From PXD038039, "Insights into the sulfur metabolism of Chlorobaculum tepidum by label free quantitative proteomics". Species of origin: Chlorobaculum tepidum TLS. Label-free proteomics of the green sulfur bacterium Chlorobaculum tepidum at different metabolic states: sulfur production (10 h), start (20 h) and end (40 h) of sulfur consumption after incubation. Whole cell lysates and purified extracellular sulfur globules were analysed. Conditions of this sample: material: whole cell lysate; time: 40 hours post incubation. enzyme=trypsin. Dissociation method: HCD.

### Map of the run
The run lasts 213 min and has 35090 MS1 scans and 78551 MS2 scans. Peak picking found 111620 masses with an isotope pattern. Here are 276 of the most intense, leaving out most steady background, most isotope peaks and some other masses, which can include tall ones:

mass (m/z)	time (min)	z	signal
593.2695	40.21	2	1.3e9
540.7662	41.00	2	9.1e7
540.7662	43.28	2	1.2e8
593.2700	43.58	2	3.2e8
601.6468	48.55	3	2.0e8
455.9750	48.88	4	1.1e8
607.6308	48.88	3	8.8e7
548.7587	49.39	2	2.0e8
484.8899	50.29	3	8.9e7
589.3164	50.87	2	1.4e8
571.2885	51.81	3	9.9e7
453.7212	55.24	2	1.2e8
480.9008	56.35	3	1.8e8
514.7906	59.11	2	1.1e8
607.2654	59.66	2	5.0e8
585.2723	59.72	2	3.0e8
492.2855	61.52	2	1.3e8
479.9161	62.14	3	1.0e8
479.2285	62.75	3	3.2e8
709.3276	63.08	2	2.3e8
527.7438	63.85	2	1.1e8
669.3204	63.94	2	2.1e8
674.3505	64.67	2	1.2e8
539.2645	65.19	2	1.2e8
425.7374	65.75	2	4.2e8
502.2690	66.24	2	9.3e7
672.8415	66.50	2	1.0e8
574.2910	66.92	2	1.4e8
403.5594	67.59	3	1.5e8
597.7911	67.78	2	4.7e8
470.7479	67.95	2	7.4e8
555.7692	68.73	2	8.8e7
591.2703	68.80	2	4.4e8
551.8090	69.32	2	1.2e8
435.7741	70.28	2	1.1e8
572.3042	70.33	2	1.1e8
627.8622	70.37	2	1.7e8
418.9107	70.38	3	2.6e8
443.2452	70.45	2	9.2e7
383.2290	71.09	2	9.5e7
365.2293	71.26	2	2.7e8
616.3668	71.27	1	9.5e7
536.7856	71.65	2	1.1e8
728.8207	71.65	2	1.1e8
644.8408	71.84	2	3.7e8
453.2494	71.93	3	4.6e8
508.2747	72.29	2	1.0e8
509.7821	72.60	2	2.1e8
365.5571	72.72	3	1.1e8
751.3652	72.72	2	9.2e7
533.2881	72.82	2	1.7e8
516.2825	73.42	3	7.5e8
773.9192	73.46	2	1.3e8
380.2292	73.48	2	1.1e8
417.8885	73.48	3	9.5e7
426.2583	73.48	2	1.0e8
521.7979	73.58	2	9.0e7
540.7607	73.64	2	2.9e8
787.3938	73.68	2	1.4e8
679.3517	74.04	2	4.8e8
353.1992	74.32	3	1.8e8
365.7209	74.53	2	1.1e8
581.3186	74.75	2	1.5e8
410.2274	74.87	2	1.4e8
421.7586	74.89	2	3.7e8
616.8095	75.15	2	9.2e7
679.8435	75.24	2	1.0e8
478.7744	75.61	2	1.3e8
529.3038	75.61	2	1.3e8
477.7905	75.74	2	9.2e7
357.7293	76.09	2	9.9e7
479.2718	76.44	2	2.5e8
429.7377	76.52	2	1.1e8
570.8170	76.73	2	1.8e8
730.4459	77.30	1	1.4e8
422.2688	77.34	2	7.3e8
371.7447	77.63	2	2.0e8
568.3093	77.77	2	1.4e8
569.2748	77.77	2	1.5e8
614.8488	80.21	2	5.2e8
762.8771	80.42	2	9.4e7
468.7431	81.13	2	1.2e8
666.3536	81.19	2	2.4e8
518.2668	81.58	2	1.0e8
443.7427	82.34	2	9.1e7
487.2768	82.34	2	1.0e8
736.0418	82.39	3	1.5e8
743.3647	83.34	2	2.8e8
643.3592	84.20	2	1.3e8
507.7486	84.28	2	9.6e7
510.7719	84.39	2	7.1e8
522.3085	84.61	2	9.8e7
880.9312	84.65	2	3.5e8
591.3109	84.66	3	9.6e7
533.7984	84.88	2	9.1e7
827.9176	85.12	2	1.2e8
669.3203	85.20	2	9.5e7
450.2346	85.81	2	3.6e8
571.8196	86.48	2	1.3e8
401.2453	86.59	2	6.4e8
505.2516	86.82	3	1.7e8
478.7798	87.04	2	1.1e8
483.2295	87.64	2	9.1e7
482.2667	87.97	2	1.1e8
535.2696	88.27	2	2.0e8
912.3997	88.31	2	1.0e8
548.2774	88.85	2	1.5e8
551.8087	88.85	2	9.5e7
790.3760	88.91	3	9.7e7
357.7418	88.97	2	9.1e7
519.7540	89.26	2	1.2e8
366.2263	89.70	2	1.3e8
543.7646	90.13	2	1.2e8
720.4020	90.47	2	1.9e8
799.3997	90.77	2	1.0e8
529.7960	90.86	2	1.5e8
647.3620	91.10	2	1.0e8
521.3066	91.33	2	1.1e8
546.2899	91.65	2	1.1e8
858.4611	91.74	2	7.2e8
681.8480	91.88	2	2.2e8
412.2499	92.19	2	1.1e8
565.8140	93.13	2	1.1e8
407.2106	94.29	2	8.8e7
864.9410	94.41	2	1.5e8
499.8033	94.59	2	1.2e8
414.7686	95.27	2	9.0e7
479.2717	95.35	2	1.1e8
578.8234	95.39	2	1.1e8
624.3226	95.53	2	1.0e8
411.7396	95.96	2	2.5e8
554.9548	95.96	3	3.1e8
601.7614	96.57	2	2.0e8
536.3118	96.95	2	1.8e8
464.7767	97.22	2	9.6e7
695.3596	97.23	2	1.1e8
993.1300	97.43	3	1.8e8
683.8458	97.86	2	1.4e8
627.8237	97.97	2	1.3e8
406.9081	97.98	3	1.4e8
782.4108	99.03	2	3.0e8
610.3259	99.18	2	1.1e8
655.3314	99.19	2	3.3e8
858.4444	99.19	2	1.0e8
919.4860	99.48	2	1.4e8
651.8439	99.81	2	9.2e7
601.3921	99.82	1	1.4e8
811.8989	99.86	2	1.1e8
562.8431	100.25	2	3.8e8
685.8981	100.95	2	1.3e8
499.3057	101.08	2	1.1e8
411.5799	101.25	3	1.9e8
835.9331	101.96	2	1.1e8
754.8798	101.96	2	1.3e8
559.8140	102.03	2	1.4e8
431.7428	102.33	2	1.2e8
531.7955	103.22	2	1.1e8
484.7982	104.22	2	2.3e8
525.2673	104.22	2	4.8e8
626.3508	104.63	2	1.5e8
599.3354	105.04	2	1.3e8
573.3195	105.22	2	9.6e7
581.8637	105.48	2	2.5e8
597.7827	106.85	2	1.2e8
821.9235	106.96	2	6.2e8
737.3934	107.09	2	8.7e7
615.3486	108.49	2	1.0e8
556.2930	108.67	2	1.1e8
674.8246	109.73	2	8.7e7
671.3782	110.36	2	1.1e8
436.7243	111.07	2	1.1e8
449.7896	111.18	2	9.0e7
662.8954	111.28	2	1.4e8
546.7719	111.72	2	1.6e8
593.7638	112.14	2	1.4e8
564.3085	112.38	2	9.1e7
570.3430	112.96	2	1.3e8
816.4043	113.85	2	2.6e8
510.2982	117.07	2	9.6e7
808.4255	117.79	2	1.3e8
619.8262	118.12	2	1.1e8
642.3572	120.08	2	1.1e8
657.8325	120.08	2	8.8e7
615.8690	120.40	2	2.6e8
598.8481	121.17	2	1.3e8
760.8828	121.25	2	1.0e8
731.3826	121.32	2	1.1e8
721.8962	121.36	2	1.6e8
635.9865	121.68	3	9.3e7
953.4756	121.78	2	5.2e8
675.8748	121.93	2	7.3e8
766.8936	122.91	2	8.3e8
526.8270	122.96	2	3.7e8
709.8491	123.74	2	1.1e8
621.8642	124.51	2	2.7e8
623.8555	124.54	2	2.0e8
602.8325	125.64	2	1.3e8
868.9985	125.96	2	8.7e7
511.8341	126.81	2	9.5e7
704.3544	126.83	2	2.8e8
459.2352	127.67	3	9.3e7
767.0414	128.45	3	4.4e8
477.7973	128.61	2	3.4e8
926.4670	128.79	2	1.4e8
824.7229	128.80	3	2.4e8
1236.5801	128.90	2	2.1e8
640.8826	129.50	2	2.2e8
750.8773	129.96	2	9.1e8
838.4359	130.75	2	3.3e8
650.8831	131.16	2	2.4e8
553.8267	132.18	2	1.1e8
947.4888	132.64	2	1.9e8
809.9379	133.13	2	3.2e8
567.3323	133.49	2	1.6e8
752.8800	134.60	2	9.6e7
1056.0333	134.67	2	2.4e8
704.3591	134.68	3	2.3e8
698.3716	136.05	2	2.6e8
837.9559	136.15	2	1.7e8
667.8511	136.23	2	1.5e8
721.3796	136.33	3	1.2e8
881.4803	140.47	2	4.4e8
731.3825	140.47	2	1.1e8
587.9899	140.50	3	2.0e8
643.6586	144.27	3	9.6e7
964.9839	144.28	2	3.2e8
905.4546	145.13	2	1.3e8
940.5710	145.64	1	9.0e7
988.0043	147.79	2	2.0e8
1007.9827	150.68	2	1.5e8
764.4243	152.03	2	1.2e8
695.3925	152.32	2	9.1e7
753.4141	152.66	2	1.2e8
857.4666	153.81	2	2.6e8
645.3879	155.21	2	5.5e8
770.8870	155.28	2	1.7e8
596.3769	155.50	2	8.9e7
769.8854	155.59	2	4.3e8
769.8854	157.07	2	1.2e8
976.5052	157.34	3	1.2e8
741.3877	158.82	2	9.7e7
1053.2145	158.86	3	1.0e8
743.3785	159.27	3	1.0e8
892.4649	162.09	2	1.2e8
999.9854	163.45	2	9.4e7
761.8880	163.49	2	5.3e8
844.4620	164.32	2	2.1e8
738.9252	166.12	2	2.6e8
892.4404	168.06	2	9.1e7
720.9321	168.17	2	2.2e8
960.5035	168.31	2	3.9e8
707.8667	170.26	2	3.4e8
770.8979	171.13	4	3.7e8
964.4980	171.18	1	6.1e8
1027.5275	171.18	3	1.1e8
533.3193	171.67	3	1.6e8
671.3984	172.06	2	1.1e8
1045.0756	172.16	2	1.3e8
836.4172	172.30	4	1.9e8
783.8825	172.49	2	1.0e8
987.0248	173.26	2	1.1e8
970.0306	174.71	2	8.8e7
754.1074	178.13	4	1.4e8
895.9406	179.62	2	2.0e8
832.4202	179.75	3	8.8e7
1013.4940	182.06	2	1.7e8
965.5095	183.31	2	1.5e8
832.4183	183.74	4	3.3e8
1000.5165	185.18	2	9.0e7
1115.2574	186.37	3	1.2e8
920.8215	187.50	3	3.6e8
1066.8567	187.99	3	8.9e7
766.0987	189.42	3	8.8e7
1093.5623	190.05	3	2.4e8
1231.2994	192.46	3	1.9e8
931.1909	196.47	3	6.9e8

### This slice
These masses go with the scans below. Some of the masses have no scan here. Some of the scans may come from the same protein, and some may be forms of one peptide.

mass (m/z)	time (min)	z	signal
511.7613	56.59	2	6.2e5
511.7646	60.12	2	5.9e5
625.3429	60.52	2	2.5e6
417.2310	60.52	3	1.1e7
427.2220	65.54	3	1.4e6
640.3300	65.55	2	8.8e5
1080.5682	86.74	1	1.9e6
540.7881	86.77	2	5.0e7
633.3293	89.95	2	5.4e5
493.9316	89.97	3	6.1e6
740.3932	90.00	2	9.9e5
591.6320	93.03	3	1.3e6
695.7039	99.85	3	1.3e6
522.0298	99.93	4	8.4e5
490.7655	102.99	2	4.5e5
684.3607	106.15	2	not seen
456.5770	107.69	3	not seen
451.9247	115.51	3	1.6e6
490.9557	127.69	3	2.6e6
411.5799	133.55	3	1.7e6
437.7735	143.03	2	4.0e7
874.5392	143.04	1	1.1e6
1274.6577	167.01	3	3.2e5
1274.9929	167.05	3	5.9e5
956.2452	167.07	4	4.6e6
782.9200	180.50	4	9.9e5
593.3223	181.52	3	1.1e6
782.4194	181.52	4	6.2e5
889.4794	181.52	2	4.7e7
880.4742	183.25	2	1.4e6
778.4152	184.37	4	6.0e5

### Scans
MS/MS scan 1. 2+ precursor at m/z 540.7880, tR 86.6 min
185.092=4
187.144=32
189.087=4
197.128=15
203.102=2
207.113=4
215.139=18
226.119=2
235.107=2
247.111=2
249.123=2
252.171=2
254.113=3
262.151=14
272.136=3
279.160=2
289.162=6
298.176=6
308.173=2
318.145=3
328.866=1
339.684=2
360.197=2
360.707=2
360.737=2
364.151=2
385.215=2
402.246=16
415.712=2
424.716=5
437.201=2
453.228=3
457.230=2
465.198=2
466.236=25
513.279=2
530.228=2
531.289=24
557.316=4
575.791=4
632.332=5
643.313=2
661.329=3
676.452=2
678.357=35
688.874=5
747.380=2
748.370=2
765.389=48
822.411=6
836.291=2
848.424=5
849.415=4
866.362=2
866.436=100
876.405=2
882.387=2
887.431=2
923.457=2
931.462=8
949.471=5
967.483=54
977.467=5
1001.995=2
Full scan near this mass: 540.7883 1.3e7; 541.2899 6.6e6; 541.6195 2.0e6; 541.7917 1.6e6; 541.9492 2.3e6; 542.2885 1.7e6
Possible identities:
#1 ITTSFELNR 0.99
Identified fragments: int TT-H2O 185.092; a2 187.144; int TS 189.087; b2-H2O 197.128; int TT 203.102; int SF-CO 207.113; b2 215.139; int SF 235.107; y2-NH3 272.136; y2 289.162; b3-H2O 298.176; y5++ 339.684; int SFE 364.151; y3 402.246; y7-H2O++ 424.716; int TTSF 437.201; int TSFE 465.198; y4-H2O 513.279; y4 531.289; y5 678.357; y6-H2O 747.380; y6 765.389; y7-H2O 848.424; y7-NH3 849.415; y7 866.436; y8-H2O 949.471; y8 967.483

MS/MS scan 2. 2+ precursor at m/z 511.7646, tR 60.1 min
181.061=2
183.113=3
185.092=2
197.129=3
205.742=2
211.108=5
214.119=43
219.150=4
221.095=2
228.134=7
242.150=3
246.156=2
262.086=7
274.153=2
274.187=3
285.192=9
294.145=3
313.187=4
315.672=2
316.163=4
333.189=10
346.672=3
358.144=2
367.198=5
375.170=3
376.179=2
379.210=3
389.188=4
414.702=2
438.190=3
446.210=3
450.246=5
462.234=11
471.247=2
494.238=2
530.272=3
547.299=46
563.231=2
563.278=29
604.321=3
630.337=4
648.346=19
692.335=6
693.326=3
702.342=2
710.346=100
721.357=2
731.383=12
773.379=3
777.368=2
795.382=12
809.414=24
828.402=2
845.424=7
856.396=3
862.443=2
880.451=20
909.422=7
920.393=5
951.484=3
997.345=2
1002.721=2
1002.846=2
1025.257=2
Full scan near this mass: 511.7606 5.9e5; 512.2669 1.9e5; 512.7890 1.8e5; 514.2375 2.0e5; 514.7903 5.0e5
Possible identities:
#1 AAAVFTESAR 0.99
Identified fragments: b3 214.119; int AAV 242.150; y2 246.156; a4 285.192; b4 313.187; y3-NH3 316.163; y3 333.189; y6-H2O++ 346.672; y4 462.234; y5 563.278; y6-H2O 692.335; y6-NH3 693.326; y6 710.346; y7 809.414; y8-H2O 862.443; y8 880.451; y9 951.484
Probable second peptide in the scan: INM[Oxidation]TPAGFR, 2+, precursor 511.76. Ions: b2 228.134; b3 375.170; y3 379.210; y4 450.246; y5 547.299; y6 648.346; y7 795.382; y8 909.422

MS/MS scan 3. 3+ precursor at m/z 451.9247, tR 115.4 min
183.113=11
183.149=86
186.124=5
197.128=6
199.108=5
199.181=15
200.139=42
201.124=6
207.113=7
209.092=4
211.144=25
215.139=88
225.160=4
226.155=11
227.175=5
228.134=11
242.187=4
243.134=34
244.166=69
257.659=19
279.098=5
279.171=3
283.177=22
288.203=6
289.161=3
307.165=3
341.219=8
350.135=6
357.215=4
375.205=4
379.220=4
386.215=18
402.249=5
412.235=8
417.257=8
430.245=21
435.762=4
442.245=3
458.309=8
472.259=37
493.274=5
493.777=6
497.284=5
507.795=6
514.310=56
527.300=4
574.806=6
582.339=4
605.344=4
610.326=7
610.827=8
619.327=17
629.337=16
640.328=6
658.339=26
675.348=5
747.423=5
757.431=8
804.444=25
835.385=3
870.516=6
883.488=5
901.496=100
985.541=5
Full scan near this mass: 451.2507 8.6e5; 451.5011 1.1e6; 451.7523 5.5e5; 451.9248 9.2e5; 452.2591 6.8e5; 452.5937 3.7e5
Possible identities:
#1 IEPLPGKFPMPK 0.99
Identified fragments: a2 215.139; y2-H2O 226.155; b2 243.134; y2 244.166; int PGK 283.177; y3 375.205; int PGKF 430.245; y4 472.259; y9++ 507.795; int PGKFP 527.300; y5 619.327; int PGKFPM 658.339; y6 747.423; y7 804.444; y8 901.496
Probable second peptide in the scan: NLILEAYDLKDPNRK, 4+, precursor 451.25. Ions: b2 228.134; b3 341.219; y3 417.257; y4 514.310; y5 629.337; y6 757.431; y7 870.516; y8 985.541

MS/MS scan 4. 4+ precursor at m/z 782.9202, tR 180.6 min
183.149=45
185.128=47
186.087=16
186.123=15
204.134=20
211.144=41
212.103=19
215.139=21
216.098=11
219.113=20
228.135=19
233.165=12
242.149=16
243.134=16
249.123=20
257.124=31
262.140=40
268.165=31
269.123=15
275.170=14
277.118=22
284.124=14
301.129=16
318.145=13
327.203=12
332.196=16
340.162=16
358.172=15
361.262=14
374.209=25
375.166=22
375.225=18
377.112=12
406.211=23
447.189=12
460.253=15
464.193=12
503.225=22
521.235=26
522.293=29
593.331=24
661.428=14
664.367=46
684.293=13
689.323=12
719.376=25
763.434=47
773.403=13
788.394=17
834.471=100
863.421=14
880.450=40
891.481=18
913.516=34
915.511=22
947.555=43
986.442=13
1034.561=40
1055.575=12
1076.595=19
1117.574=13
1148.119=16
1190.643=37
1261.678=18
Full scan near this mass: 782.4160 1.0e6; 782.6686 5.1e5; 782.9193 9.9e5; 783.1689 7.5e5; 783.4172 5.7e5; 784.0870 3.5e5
Possible identities:
#1 LAFEPLYWNVLLDGKHLGM[Oxidation]PPTLVMAGK via the M+2 peak 0.85
Identified fragments: b2 185.128; y2-H2O 186.123; y2 204.134; y3 275.170; b3 332.196; y4 406.211; y9 913.516; y11 1117.574

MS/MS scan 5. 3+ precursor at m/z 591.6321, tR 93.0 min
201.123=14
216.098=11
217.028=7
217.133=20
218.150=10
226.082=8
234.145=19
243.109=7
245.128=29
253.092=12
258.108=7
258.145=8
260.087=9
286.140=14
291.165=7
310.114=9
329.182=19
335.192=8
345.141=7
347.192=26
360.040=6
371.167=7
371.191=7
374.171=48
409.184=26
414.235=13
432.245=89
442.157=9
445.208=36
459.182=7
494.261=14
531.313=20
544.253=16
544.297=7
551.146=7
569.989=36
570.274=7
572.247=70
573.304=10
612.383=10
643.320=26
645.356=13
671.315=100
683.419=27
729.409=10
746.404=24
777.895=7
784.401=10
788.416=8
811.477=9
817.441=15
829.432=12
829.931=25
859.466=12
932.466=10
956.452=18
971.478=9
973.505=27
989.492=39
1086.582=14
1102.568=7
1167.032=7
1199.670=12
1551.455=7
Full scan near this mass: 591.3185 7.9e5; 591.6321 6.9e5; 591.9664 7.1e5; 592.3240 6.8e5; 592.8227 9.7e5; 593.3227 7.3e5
Possible identities:
#1 HDGVYVIGDATNVPTSK 0.99
Identified fragments: int TN 216.098; y2 234.145; b2 253.092; int IGD 286.140; b3 310.114; y3 335.192; int GDAT 345.141; b4 409.184; y4-H2O 414.235; y4 432.245; y5 531.313; a5 544.253; b5 572.247; a6 643.320; y6 645.356; b6 671.315; y7 746.404; b7 784.401; y8 817.441; y9 932.466; b9 956.452; y10-H2O 971.478; y10 989.492; y11 1102.568

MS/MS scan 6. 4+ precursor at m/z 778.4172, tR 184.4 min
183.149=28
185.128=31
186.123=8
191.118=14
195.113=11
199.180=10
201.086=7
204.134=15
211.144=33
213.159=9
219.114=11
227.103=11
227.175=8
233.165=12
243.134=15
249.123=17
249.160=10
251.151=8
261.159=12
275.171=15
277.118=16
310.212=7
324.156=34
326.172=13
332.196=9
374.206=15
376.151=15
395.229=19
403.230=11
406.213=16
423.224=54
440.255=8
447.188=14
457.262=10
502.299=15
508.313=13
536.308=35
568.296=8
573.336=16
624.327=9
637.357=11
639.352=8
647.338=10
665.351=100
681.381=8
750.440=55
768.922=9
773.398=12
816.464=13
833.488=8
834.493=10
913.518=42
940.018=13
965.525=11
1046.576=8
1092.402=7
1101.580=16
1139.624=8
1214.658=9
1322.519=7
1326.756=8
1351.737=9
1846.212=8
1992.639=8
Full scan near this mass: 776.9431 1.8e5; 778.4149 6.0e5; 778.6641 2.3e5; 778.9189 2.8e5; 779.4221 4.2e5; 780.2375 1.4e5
Possible identities:
#1 LAFEPLYWNVLLDGKHLGMPPTLVMAGK 0.90
Identified fragments: b2 185.128; y2-H2O 186.123; y2 204.134; y3 275.171; b3 332.196; y4 406.213; y9++ 457.262; y15++ 768.922; y8 816.464; y9 913.518; y11 1101.580; y12 1214.658

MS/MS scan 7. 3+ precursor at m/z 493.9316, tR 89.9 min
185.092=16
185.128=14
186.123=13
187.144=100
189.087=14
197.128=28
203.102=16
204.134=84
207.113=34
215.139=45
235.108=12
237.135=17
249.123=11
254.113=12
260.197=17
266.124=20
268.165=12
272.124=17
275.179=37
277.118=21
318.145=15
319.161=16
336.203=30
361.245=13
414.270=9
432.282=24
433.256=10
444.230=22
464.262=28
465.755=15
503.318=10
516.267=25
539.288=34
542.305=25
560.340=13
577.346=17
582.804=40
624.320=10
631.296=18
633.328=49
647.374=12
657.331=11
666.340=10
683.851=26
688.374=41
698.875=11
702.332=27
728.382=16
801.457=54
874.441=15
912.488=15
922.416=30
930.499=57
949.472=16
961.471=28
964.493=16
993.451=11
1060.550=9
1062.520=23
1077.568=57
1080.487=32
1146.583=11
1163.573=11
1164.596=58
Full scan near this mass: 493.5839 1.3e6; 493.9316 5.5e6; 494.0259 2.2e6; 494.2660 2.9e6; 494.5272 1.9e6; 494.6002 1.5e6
Relative to scan 1, the neutral mass is about 399.21 Da heavier. The peaks in common include that scan's b2. Moved by the same mass, divided by the ion's charge: scan 1's y2 to 688.374 (y6 here), y3 to 801.457 (y7 here), y4 to 930.499 (y8 here), y5 to 1077.568 (y9 here), y5++ to 539.288 (y9++ here).
Possible identities:
#1 ITTSFELNRVDGK 0.99
Identified fragments: int TT-H2O 185.092; y2-H2O 186.123; a2 187.144; int TS 189.087; b2-H2O 197.128; int TT 203.102; y2 204.134; int SF-CO 207.113; b2 215.139; int SF 235.108; int FE-CO 249.123; int VDG 272.124; int FE 277.118; y3 319.161; y8++ 465.755; y9++ 539.288; y10++ 582.804; y11-H2O++ 624.320; y11++ 633.328; y12++ 683.851; y6 688.374; y7 801.457; y8-H2O 912.488; y8 930.499; y9-NH3 1060.550; y9 1077.568; y10-H2O 1146.583; y10 1164.596
Probable second peptide in the scan: VVHQIPVVHTSESGAATLK, 4+, precursor 494.03. Ions: y2 260.197; b3 336.203; y3 361.245; y4 432.282; b4 464.262; y5 503.318; y6 560.340; b5 577.346; y7 647.374; y10 964.493

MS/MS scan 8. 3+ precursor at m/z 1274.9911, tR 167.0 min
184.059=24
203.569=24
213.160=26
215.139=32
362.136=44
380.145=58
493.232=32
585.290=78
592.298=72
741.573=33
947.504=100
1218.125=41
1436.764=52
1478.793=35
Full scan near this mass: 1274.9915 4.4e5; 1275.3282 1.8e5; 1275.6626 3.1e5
Possible identities:
#1 YDTLVIVPTTIGDPVISNSGIDDGIGYVPTHHNTLK via the M+1 peak 0.35
#2 YDTLVIVPTTIGDPVISN[Deamidated]SGIDDGIGYVPTHHNTLK 0.25
Identified fragments, taking the likeliest candidate: int LV 213.160; int TL 215.139; b3-H2O 362.136; b3 380.145; b4 493.232; int PTTIGD 585.290; b5 592.298; y8 947.504; y13 1436.764

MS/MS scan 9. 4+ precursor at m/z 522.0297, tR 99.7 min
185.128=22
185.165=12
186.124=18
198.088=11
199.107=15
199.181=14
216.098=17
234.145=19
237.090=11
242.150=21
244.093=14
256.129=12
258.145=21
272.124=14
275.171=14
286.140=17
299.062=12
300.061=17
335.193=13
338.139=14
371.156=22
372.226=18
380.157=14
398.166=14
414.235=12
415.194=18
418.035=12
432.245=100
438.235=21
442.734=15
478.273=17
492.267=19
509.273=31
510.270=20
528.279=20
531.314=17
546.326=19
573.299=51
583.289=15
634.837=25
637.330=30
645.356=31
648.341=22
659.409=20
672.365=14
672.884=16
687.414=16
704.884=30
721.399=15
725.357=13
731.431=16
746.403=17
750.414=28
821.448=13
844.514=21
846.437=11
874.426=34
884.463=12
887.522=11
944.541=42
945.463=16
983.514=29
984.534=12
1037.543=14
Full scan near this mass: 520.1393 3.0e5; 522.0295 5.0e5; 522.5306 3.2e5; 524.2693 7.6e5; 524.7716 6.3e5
Compared with scan 5, this peptide measures about 312.22 Da heavier. The peaks in common include scan 5's y2, y3, y4, y5, y6 and y7. Moved by the same mass: scan 5's b4 to 721.399 (b7 here), b5 to 884.463 (b8 here).
Possible identities:
#1 ALKHDGVYVIGDATNVPTSK 0.99
Identified fragments: b2 185.128; y2 234.145; int GDA 244.093; int DGV 272.124; int IGD 286.140; y3 335.193; y4-H2O 414.235; y4 432.245; b8++ 442.734; b9++ 492.267; y5 531.314; b12++ 634.837; y6 645.356; b7 721.399; y7 746.403; b8 884.463

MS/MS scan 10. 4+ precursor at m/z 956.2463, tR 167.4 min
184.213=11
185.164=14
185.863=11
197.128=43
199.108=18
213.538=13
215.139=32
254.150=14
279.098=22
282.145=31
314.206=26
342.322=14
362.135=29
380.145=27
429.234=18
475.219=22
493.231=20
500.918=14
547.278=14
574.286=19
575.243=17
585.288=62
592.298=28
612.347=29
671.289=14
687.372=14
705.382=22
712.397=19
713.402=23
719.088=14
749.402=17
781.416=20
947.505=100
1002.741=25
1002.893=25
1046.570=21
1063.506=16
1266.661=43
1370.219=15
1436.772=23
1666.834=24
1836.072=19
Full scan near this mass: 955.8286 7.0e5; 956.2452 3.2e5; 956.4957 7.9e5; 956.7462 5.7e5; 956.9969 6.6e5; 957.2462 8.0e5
Possible identities:
#1 YDTLVIVPTTIGDPVISNSGIDDGIGYVPTHHNTLK 0.90
Identified fragments: int VP 197.128; int PT 199.108; int TL 215.139; b2 279.098; int TLV 314.206; b3-H2O 362.135; b3 380.145; int DTLV 429.234; b4-H2O 475.219; b4 493.231; b5-H2O 574.286; int PTTIGD 585.288; b5 592.298; y5 612.347; b6-H2O 687.372; b6 705.382; y6 749.402; y8 947.505; y9 1046.570; y11 1266.661; y13 1436.772

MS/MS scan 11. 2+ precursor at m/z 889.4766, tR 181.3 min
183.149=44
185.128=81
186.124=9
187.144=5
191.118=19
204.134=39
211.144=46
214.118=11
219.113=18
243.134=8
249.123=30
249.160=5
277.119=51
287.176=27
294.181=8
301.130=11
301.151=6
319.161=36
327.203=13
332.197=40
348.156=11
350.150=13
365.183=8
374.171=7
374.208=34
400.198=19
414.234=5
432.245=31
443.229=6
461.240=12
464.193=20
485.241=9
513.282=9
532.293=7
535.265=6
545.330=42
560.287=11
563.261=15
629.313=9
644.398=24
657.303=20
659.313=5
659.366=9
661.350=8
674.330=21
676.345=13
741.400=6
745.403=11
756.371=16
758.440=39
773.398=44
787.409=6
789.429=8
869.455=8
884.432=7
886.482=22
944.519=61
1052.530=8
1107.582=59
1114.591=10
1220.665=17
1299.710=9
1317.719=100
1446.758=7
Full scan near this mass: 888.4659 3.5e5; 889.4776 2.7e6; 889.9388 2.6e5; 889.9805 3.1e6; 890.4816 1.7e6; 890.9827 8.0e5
Relative to scan 6, the neutral mass is about 1332.70 Da lighter. The peaks in common include scan 6's b2, b3 and y2.
Possible identities:
#1 LAFEPLYWNVLLDGK 0.99
Identified fragments: int PL-CO 183.149; b2 185.128; y2-H2O 186.124; int AF-CO 191.118; y2 204.134; int PL 211.144; int NV 214.118; int AF 219.113; int FE-CO 249.123; int FE 277.119; int WN 301.130; y3-H2O 301.151; y3 319.161; int NVL 327.203; b3 332.197; int AFE 348.156; int YW 350.150; int FEP 374.171; int PLY 374.208; int WNV 400.198; y4-H2O 414.234; y4 432.245; b4-H2O 443.229; b4 461.240; int YWN 464.193; int WNVL 513.282; y5 545.330; int PLYW 560.287; int YWNV 563.261; y6 644.398; y11++ 659.366; int PLYWN 674.330; y7 758.440; int PLYWNV 773.398; y8 944.519; y9 1107.582; y10 1220.665; y11-H2O 1299.710; y11 1317.719; y12 1446.758

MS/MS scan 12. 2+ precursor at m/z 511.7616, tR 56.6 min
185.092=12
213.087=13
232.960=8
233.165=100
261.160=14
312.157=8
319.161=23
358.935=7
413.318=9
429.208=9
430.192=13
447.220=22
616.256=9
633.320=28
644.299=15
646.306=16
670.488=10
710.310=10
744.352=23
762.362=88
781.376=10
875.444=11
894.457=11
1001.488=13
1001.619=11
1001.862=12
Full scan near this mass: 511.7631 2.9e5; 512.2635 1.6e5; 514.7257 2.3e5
Possible identities:
#1 FIESVQGDK 0.99
Identified fragments: a2 233.165; b2 261.160; y3 319.161; y4-H2O 429.208; y4-NH3 430.192; y4 447.220; y6 633.320; b7-NH3 744.352; y7 762.362; y8 875.444

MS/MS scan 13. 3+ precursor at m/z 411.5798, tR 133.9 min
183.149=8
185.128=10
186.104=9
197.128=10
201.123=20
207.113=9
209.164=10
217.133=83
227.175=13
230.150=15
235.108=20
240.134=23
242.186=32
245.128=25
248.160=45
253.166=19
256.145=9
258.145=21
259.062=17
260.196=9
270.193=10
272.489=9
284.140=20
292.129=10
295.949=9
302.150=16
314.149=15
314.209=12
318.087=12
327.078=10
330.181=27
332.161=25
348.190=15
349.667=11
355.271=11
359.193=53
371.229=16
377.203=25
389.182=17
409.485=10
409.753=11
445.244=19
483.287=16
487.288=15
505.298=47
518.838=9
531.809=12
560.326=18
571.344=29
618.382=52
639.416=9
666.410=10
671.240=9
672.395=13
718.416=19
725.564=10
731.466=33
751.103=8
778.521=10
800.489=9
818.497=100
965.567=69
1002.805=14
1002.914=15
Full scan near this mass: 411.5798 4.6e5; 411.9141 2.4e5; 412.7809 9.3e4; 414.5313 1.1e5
Possible identities:
#1 LGPFSLLKETK 0.99
Identified fragments: int SL 201.123; int FS-CO 207.113; int PF-CO 217.133; int LL 227.175; y2-H2O 230.150; int FS 235.108; int KE-H2O 240.134; int LK 242.186; int PF 245.128; y2 248.160; int KE 258.145; int GPF 302.150; int PFS-H2O 314.149; int SLL 314.209; int FSL-H2O 330.181; int PFS 332.161; int FSL 348.190; int LLK 355.271; y3-H2O 359.193; int LKE 371.229; y3 377.203; int GPFS 389.182; y7++ 409.753; int PFSL 445.244; y8++ 483.287; y4-H2O 487.288; y4 505.298; y9++ 531.809; y10++ 560.326; y5 618.382; y6 731.466; y7-H2O 800.489; y7 818.497; y8 965.567

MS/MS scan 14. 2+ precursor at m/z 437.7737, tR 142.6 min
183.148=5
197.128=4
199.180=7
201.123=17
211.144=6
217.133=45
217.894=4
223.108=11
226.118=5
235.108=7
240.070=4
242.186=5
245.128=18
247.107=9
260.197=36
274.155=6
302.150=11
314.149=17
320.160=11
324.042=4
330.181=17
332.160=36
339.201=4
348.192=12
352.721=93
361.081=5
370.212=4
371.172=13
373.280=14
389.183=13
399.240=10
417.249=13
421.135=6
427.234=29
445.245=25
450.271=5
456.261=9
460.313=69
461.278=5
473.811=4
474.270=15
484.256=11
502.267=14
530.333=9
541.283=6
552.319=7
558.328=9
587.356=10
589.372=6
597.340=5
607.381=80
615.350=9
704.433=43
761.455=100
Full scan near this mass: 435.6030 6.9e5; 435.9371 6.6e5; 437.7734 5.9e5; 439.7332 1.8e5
Against scan 13, the neutral mass is about 358.18 Da lighter. Shifted by that mass, divided by the ion's charge: scan 13's y5 to 260.197 (y2 here), y6 to 373.280 (y3 here), y7 to 460.313 (y4 here), y8 to 607.381 (y5 here), y9++ to 352.721 (y6++ here).
Possible identities:
#1 LGPFSLLK 0.99
Identified fragments: int SL 201.123; int PF-CO 217.133; int FS 235.108; y2-H2O 242.186; int PF 245.128; y2 260.197; int GPF 302.150; int PFS-H2O 314.149; int FSL-H2O 330.181; int PFS 332.160; int FSL 348.192; y6++ 352.721; y3 373.280; int GPFS 389.183; int PFSL 445.245; y4 460.313; int FSLL 461.278; a5 474.270; b5-H2O 484.256; b5 502.267; int PFSLL 558.328; a6 587.356; y5-H2O 589.372; b6-H2O 597.340; y5 607.381; b6 615.350; y6 704.433; y7 761.455

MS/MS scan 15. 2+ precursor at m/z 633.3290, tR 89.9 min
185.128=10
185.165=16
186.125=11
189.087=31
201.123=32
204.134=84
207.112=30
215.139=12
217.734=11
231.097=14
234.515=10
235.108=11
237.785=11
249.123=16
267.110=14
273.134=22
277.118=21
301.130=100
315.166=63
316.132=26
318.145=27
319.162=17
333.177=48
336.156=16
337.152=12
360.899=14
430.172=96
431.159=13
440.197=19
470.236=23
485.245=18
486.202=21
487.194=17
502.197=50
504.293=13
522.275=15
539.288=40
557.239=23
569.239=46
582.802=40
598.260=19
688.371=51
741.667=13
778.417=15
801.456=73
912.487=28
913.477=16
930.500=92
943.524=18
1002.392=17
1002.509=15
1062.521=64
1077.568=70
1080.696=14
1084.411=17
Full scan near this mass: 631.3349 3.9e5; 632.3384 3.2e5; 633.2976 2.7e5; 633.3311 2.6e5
Compared with scan 7, the neutral mass is about 214.13 Da lighter. The two peak together, so the shorter may have broken off the longer in the ion source. The peaks in common include scan 7's y2, y3, y6, y7, y8, y9, y9++ and y10++.
Possible identities:
#1 TSFELNRVDGK 0.99
Identified fragments: y2-H2O 186.125; b2 189.087; y2 204.134; b3-H2O 318.145; y3 319.162; b3 336.156; int NRVD 485.245; y9++ 539.288; y10++ 582.802; y6 688.371; y7 801.456; y8-H2O 912.487; y8-NH3 913.477; y8 930.500; b9 1062.521; y9 1077.568

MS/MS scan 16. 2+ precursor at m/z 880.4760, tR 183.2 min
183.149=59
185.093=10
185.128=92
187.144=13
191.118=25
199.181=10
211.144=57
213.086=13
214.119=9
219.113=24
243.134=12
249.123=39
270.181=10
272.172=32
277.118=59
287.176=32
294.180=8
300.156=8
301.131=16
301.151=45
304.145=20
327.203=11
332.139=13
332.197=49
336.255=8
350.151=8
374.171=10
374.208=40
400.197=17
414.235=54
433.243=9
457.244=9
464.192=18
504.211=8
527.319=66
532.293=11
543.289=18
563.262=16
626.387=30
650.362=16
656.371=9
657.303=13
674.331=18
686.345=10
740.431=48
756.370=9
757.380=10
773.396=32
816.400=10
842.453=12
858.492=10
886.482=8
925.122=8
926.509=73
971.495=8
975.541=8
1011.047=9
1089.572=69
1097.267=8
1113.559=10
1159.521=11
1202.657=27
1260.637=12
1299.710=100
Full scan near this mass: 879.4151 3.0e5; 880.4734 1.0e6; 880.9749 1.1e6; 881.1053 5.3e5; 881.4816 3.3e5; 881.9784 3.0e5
Against scan 11, the neutral mass is about 18.00 Da lighter. The peaks in common include that scan's b2 and b3. Moved by the same mass: scan 11's y4 to 414.235, y5 to 527.319, y6 to 626.387, y7 to 740.431, y8 to 926.509.
Possible identities:
#1 LAFEPLYWNVLLD[Dehydrated]GK 0.85
Identified fragments: int PL-CO 183.149; b2 185.128; int AF-CO 191.118; int PL 211.144; int NV 214.119; int AF 219.113; int FE-CO 249.123; int FE 277.118; int WN 301.131; y3 301.151; int NVL 327.203; b3 332.197; int YW 350.151; int FEP 374.171; int PLY 374.208; int WNV 400.197; y4 414.235; int YWN 464.192; y5 527.319; int YWNV 563.262; y6 626.387; y11++ 650.362; int PLYWN 674.331; y7 740.431; int PLYWNV 773.396; y8 926.509; y9 1089.572; y10 1202.657; y11 1299.710

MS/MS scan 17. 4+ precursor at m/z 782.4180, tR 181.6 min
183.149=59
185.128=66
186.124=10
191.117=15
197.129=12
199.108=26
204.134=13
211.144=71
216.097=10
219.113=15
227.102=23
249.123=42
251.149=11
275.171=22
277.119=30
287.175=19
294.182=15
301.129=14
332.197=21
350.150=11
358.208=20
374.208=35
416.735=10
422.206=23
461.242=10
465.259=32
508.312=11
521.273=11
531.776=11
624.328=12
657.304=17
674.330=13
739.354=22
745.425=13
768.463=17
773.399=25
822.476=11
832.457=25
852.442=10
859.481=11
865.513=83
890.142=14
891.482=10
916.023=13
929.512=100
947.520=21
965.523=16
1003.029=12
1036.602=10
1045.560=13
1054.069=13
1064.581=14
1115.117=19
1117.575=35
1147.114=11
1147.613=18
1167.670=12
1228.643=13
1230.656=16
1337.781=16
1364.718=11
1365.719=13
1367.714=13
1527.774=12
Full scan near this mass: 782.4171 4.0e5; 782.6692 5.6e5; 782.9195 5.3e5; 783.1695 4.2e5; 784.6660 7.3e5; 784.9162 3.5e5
Against scan 6, this peptide measures about 16.00 Da heavier. The peaks in common include scan 6's b2, b3, y2 and y3. Shifted by that mass, divided by the ion's charge: scan 6's y4 to 422.206, y8 to 832.457, y9 to 929.512, y9++ to 465.259, y11 to 1117.575.
Possible identities:
#1 LAFEPLYWNVLLDGKHLGMPPTLVM[Oxidation]AGK 0.99
Identified fragments: b2 185.128; y2-H2O 186.124; y2 204.134; y3 275.171; b3 332.197; y4-CH4SO 358.208; int PLY 374.208; y8++ 416.735; y4 422.206; b4 461.242; y9++ 465.259; int PPTLV 508.312; y5 521.273; int PLYWN 674.330; y8-CH4SO 768.463; int PLYWNV 773.399; y8 832.457; y9-CH4SO 865.513; y9 929.512; y18++ 947.520; y20-NH3++ 1045.560; y20++ 1054.069; y21-CH4SO++ 1115.117; y11 1117.575; y21++ 1147.114; y21++ iso1 1147.613; y22++ 1228.643; y12 1230.656; y13 1367.714

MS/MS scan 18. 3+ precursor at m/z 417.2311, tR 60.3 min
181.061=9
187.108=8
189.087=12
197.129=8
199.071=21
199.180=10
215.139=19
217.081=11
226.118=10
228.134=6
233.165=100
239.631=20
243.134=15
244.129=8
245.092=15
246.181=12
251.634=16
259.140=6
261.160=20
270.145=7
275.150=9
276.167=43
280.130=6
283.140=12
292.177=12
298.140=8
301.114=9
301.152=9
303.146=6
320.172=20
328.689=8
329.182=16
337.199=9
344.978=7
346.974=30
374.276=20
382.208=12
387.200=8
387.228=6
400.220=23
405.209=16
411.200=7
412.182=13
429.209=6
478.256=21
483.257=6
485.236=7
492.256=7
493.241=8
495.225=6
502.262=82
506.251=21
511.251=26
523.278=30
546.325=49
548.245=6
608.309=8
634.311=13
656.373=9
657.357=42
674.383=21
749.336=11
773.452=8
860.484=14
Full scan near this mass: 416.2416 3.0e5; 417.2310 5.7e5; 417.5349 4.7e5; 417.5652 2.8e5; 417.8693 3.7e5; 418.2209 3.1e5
Against scan 12, the neutral mass is about 227.16 Da heavier. Shared peaks include scan 12's b2. Shifted by that mass: scan 12's y3 to 546.325 (y5 here), y4 to 674.383 (y6 here), y6 to 860.484 (y8 here).
Possible identities:
#1 FIESVQGDKVK 0.99
Identified fragments: a2 233.165; y2 246.181; b2 261.160; int QGD 301.114; int GDK 301.152; y6-H2O++ 328.689; y6-NH3++ 329.182; y3 374.276; y7++ 387.228; int GDKV 400.220; int QGDK 429.209; y5 546.325; y6-H2O 656.373; y6-NH3 657.357; y6 674.383; y7 773.452; y8 860.484
Probable second peptide in the scan: RYWQDPETR, 3+, precursor 417.54. Ions: y2 276.167; b2 320.172; y3 405.209; y4 502.262; b3 506.251; b4 634.311; b5 749.336

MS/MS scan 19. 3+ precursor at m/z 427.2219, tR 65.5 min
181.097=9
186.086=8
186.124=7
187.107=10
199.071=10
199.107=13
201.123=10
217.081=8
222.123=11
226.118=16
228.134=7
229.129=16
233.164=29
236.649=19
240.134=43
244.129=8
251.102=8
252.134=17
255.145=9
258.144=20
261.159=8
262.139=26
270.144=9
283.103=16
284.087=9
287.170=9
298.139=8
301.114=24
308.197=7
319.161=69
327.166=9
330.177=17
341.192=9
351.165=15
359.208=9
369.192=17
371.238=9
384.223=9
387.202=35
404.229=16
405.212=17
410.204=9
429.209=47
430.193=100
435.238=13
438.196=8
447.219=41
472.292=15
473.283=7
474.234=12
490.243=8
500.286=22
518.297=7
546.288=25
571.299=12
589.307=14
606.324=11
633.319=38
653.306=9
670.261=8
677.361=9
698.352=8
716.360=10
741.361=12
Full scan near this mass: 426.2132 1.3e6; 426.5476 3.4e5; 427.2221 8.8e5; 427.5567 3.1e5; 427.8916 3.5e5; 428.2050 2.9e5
Against scan 12, this peptide measures about 257.14 Da heavier. The peaks in common include that scan's y3, y4 and y6. Shifted by that mass: scan 12's b2 to 518.297 (b4 here).
Possible identities:
#1 EKFIESVQGDK 0.99
Identified fragments: int QG 186.086; int SV 187.107; int ES-H2O 199.071; int ES 217.081; int VQ 228.134; int FI-CO 233.164; b2-H2O 240.134; y2-H2O 244.129; b2 258.144; int FI 261.159; y2 262.139; int QGD 301.114; y3 319.161; b3-H2O 387.202; b3 405.212; y4-H2O 429.209; y4-NH3 430.193; y4 447.219; b4-H2O 500.286; b4 518.297; y5 546.288; y6 633.319; b6-H2O 716.360

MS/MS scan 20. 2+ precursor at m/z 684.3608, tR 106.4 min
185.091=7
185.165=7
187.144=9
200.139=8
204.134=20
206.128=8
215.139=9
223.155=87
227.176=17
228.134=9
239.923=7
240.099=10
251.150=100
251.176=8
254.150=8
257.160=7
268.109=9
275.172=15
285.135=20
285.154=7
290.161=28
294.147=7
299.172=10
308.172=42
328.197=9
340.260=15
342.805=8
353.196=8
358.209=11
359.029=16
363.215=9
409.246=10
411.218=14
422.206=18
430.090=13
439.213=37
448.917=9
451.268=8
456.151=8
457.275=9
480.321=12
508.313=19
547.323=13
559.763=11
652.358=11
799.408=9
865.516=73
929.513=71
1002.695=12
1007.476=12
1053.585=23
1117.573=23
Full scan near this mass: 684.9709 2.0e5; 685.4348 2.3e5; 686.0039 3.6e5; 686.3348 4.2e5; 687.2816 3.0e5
Compared with scan 17, this peptide measures about 1758.94 Da lighter. Recurring here: that scan's y2, y3, y4, y9 and y11.
Possible identities:
#1 HLGMPPTLVM[Oxidation]AGK 0.99
Identified fragments: int TL-CO 187.144; y2 204.134; int TL 215.139; a2 223.155; b2 251.150; y3-H2O 257.160; y3 275.172; b3-H2O 290.161; b3 308.172; y4-CH4SO 358.209; int PPTL 409.246; a4 411.218; y4 422.206; b4 439.213; y5-CH4SO 457.275; int PPTLV 508.313; y9-CH4SO 865.516; y9 929.513; y11 1117.573

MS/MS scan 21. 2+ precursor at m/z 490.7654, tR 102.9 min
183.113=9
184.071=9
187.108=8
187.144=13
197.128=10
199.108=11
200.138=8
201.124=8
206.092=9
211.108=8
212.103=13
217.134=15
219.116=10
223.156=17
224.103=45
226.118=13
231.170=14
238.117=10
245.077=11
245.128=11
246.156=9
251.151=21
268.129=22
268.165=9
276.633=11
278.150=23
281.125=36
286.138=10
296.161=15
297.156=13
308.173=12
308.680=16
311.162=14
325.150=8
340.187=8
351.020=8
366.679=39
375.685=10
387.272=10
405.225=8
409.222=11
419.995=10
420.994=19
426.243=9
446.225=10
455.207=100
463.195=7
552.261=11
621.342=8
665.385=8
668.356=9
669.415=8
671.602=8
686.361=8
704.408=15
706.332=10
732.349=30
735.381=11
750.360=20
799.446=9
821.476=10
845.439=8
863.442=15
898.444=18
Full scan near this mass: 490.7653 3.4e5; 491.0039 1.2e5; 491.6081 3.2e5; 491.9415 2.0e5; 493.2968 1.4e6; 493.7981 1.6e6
Possible identities:
#1 HLGM[Oxidation]PPTLV 0.99
Identified fragments: a2 223.156; y2 231.170; b2 251.151; b5++ 276.633; int PPT-H2O 278.150; int PPT 296.161; b3 308.173; b7-H2O++ 366.679; b7++ 375.685; b4 455.207; b5 552.261; b7-CH4SO 686.361; b7-H2O 732.349; b7 750.360; b8-CH4SO 799.446; b8-H2O 845.439; b8 863.442

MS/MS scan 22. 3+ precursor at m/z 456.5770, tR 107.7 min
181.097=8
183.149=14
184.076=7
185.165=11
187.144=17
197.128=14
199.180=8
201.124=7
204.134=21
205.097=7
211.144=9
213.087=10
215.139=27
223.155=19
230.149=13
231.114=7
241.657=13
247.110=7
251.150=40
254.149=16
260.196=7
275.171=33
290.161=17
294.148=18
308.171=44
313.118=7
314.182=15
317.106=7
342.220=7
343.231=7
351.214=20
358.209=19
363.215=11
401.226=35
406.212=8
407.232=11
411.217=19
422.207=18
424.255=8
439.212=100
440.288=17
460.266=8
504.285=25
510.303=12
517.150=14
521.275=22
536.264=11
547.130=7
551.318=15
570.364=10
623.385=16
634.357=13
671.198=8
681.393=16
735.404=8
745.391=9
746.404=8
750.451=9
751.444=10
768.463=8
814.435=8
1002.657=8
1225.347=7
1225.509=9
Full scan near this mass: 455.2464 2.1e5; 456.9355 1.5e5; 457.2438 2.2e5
The same neutral mass as scan 20, in a different charge state. Shared peaks include scan 20's b2, b3, b4, y2, y3 and y4.
Possible identities:
#1 HLGMPPTLVM[Oxidation]AGK 0.99
Identified fragments: y2 204.134; a2 223.155; b2 251.150; y3 275.171; b3-H2O 290.161; b3 308.171; y4-CH4SO 358.209; a4 411.217; y4 422.207; b4 439.212; y5 521.275; b5 536.264; y6-CH4SO 570.364; y6 634.357; y7 735.404; y8-CH4SO 768.463

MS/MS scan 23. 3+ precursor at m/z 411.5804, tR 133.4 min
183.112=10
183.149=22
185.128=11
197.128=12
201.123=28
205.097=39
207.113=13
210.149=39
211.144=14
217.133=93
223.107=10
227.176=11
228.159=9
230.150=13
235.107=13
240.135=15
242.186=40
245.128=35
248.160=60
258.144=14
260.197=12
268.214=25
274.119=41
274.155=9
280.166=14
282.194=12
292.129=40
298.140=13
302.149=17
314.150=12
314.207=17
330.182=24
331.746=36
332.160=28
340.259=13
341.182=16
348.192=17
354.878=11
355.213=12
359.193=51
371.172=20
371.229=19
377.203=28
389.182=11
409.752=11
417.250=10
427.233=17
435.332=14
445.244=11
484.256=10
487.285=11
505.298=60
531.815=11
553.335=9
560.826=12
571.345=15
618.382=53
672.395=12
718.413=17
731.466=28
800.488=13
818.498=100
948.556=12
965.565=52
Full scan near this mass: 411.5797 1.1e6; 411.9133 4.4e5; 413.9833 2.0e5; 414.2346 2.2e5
The same precursor as scan 13. The peaks in common include scan 13's y3, y4, y5, y6, y7, y7++, y8 and y9++.
Possible identities:
#1 LGPFSLLKETK 0.99
Identified fragments: y2-H2O 230.150; y2 248.160; int GPF 302.149; int PFS-H2O 314.150; int SLL 314.207; int FSL-H2O 330.182; int PFS 332.160; int FSL 348.192; y9+++ 354.878; y9+++ iso1 355.213; y3-H2O 359.193; int LKE 371.229; y3 377.203; int GPFS 389.182; y7++ 409.752; int PFSL 445.244; b5-H2O 484.256; y4-H2O 487.285; y4 505.298; y9++ 531.815; y5 618.382; y6 731.466; y7-H2O 800.488; y7 818.498; y8 965.565

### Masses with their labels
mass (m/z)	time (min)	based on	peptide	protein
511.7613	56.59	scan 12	FIESVQGDK	Sulfide dehydrogenase, flavoprotein subunit, putative (Q8KDM1)
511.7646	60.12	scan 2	AAAVFTESAR	Sulfide dehydrogenase, flavoprotein subunit, putative (Q8KDM1)
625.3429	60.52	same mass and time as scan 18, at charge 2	FIESVQGDKVK	Sulfide dehydrogenase, flavoprotein subunit, putative (Q8KDM1)
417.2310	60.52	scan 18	FIESVQGDKVK	Sulfide dehydrogenase, flavoprotein subunit, putative (Q8KDM1)
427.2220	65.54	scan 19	EKFIESVQGDK	Sulfide dehydrogenase, flavoprotein subunit, putative (Q8KDM1)
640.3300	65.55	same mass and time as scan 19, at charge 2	EKFIESVQGDK	Sulfide dehydrogenase, flavoprotein subunit, putative (Q8KDM1)
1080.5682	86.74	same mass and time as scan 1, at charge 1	ITTSFELNR	Sulfide dehydrogenase, flavoprotein subunit, putative (Q8KDM1)
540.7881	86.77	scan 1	ITTSFELNR	Sulfide dehydrogenase, flavoprotein subunit, putative (Q8KDM1)
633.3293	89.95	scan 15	TSFELNRVDGK	Sulfide dehydrogenase, flavoprotein subunit, putative (Q8KDM1)
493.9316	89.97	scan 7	ITTSFELNRVDGK	Sulfide dehydrogenase, flavoprotein subunit, putative (Q8KDM1)
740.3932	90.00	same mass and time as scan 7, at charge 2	ITTSFELNRVDGK	Sulfide dehydrogenase, flavoprotein subunit, putative (Q8KDM1)
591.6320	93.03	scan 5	HDGVYVIGDATNVPTSK	Sulfide dehydrogenase, flavoprotein subunit, putative (Q8KDM1)
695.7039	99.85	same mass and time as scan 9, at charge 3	ALKHDGVYVIGDATNVPTSK	Sulfide dehydrogenase, flavoprotein subunit, putative (Q8KDM1)
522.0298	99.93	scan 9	ALKHDGVYVIGDATNVPTSK	Sulfide dehydrogenase, flavoprotein subunit, putative (Q8KDM1)
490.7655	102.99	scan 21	HLGM[Oxidation]PPTLV	Sulfide dehydrogenase, flavoprotein subunit, putative (Q8KDM1)
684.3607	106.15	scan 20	HLGMPPTLVM[Oxidation]AGK	Sulfide dehydrogenase, flavoprotein subunit, putative (Q8KDM1)
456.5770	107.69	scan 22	HLGMPPTLVM[Oxidation]AGK	Sulfide dehydrogenase, flavoprotein subunit, putative (Q8KDM1)
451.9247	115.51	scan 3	IEPLPGKFPMPK	Sulfide dehydrogenase, flavoprotein subunit, putative (Q8KDM1)
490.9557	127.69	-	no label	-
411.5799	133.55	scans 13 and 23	LGPFSLLKETK	Sulfide dehydrogenase, flavoprotein subunit, putative (Q8KDM1)
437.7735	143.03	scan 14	LGPFSLLK	Sulfide dehydrogenase, flavoprotein subunit, putative (Q8KDM1)
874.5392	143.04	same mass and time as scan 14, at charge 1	LGPFSLLK	Sulfide dehydrogenase, flavoprotein subunit, putative (Q8KDM1)
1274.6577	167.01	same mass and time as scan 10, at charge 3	YDTLVIVPTTIGDPVISNSGIDDGIGYVPTHHNTLK	Sulfide dehydrogenase, flavoprotein subunit, putative (Q8KDM1)
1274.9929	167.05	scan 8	YDTLVIVPTTIGDPVISNSGIDDGIGYVPTHHNTLK via the M+1 peak (only a guess)	Sulfide dehydrogenase, flavoprotein subunit, putative (Q8KDM1), if the peptide is right
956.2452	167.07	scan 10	YDTLVIVPTTIGDPVISNSGIDDGIGYVPTHHNTLK	Sulfide dehydrogenase, flavoprotein subunit, putative (Q8KDM1)
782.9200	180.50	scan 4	LAFEPLYWNVLLDGKHLGM[Oxidation]PPTLVMAGK via the M+2 peak	Sulfide dehydrogenase, flavoprotein subunit, putative (Q8KDM1)
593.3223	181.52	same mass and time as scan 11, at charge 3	LAFEPLYWNVLLDGK	Sulfide dehydrogenase, flavoprotein subunit, putative (Q8KDM1)
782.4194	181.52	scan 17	LAFEPLYWNVLLDGKHLGMPPTLVM[Oxidation]AGK	Sulfide dehydrogenase, flavoprotein subunit, putative (Q8KDM1)
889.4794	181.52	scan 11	LAFEPLYWNVLLDGK	Sulfide dehydrogenase, flavoprotein subunit, putative (Q8KDM1)
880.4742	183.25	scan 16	LAFEPLYWNVLLD[Dehydrated]GK	Sulfide dehydrogenase, flavoprotein subunit, putative (Q8KDM1)
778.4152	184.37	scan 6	LAFEPLYWNVLLDGKHLGMPPTLVMAGK	Sulfide dehydrogenase, flavoprotein subunit, putative (Q8KDM1)

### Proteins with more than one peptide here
- Scans 1, 2, 3, 4, 5, 6, 7, 9, 10, 11, 12, 13, 14, 15, 16, 17, 18, 19, 20, 21, 22 and 23: 17 peptides of Sulfide dehydrogenase, flavoprotein subunit, putative (CT1025, Q8KDM1). These scans cover residues 200-209, 215-296, 349-371 and 378-405 of its 408 residues. Scan 8 may belong here too.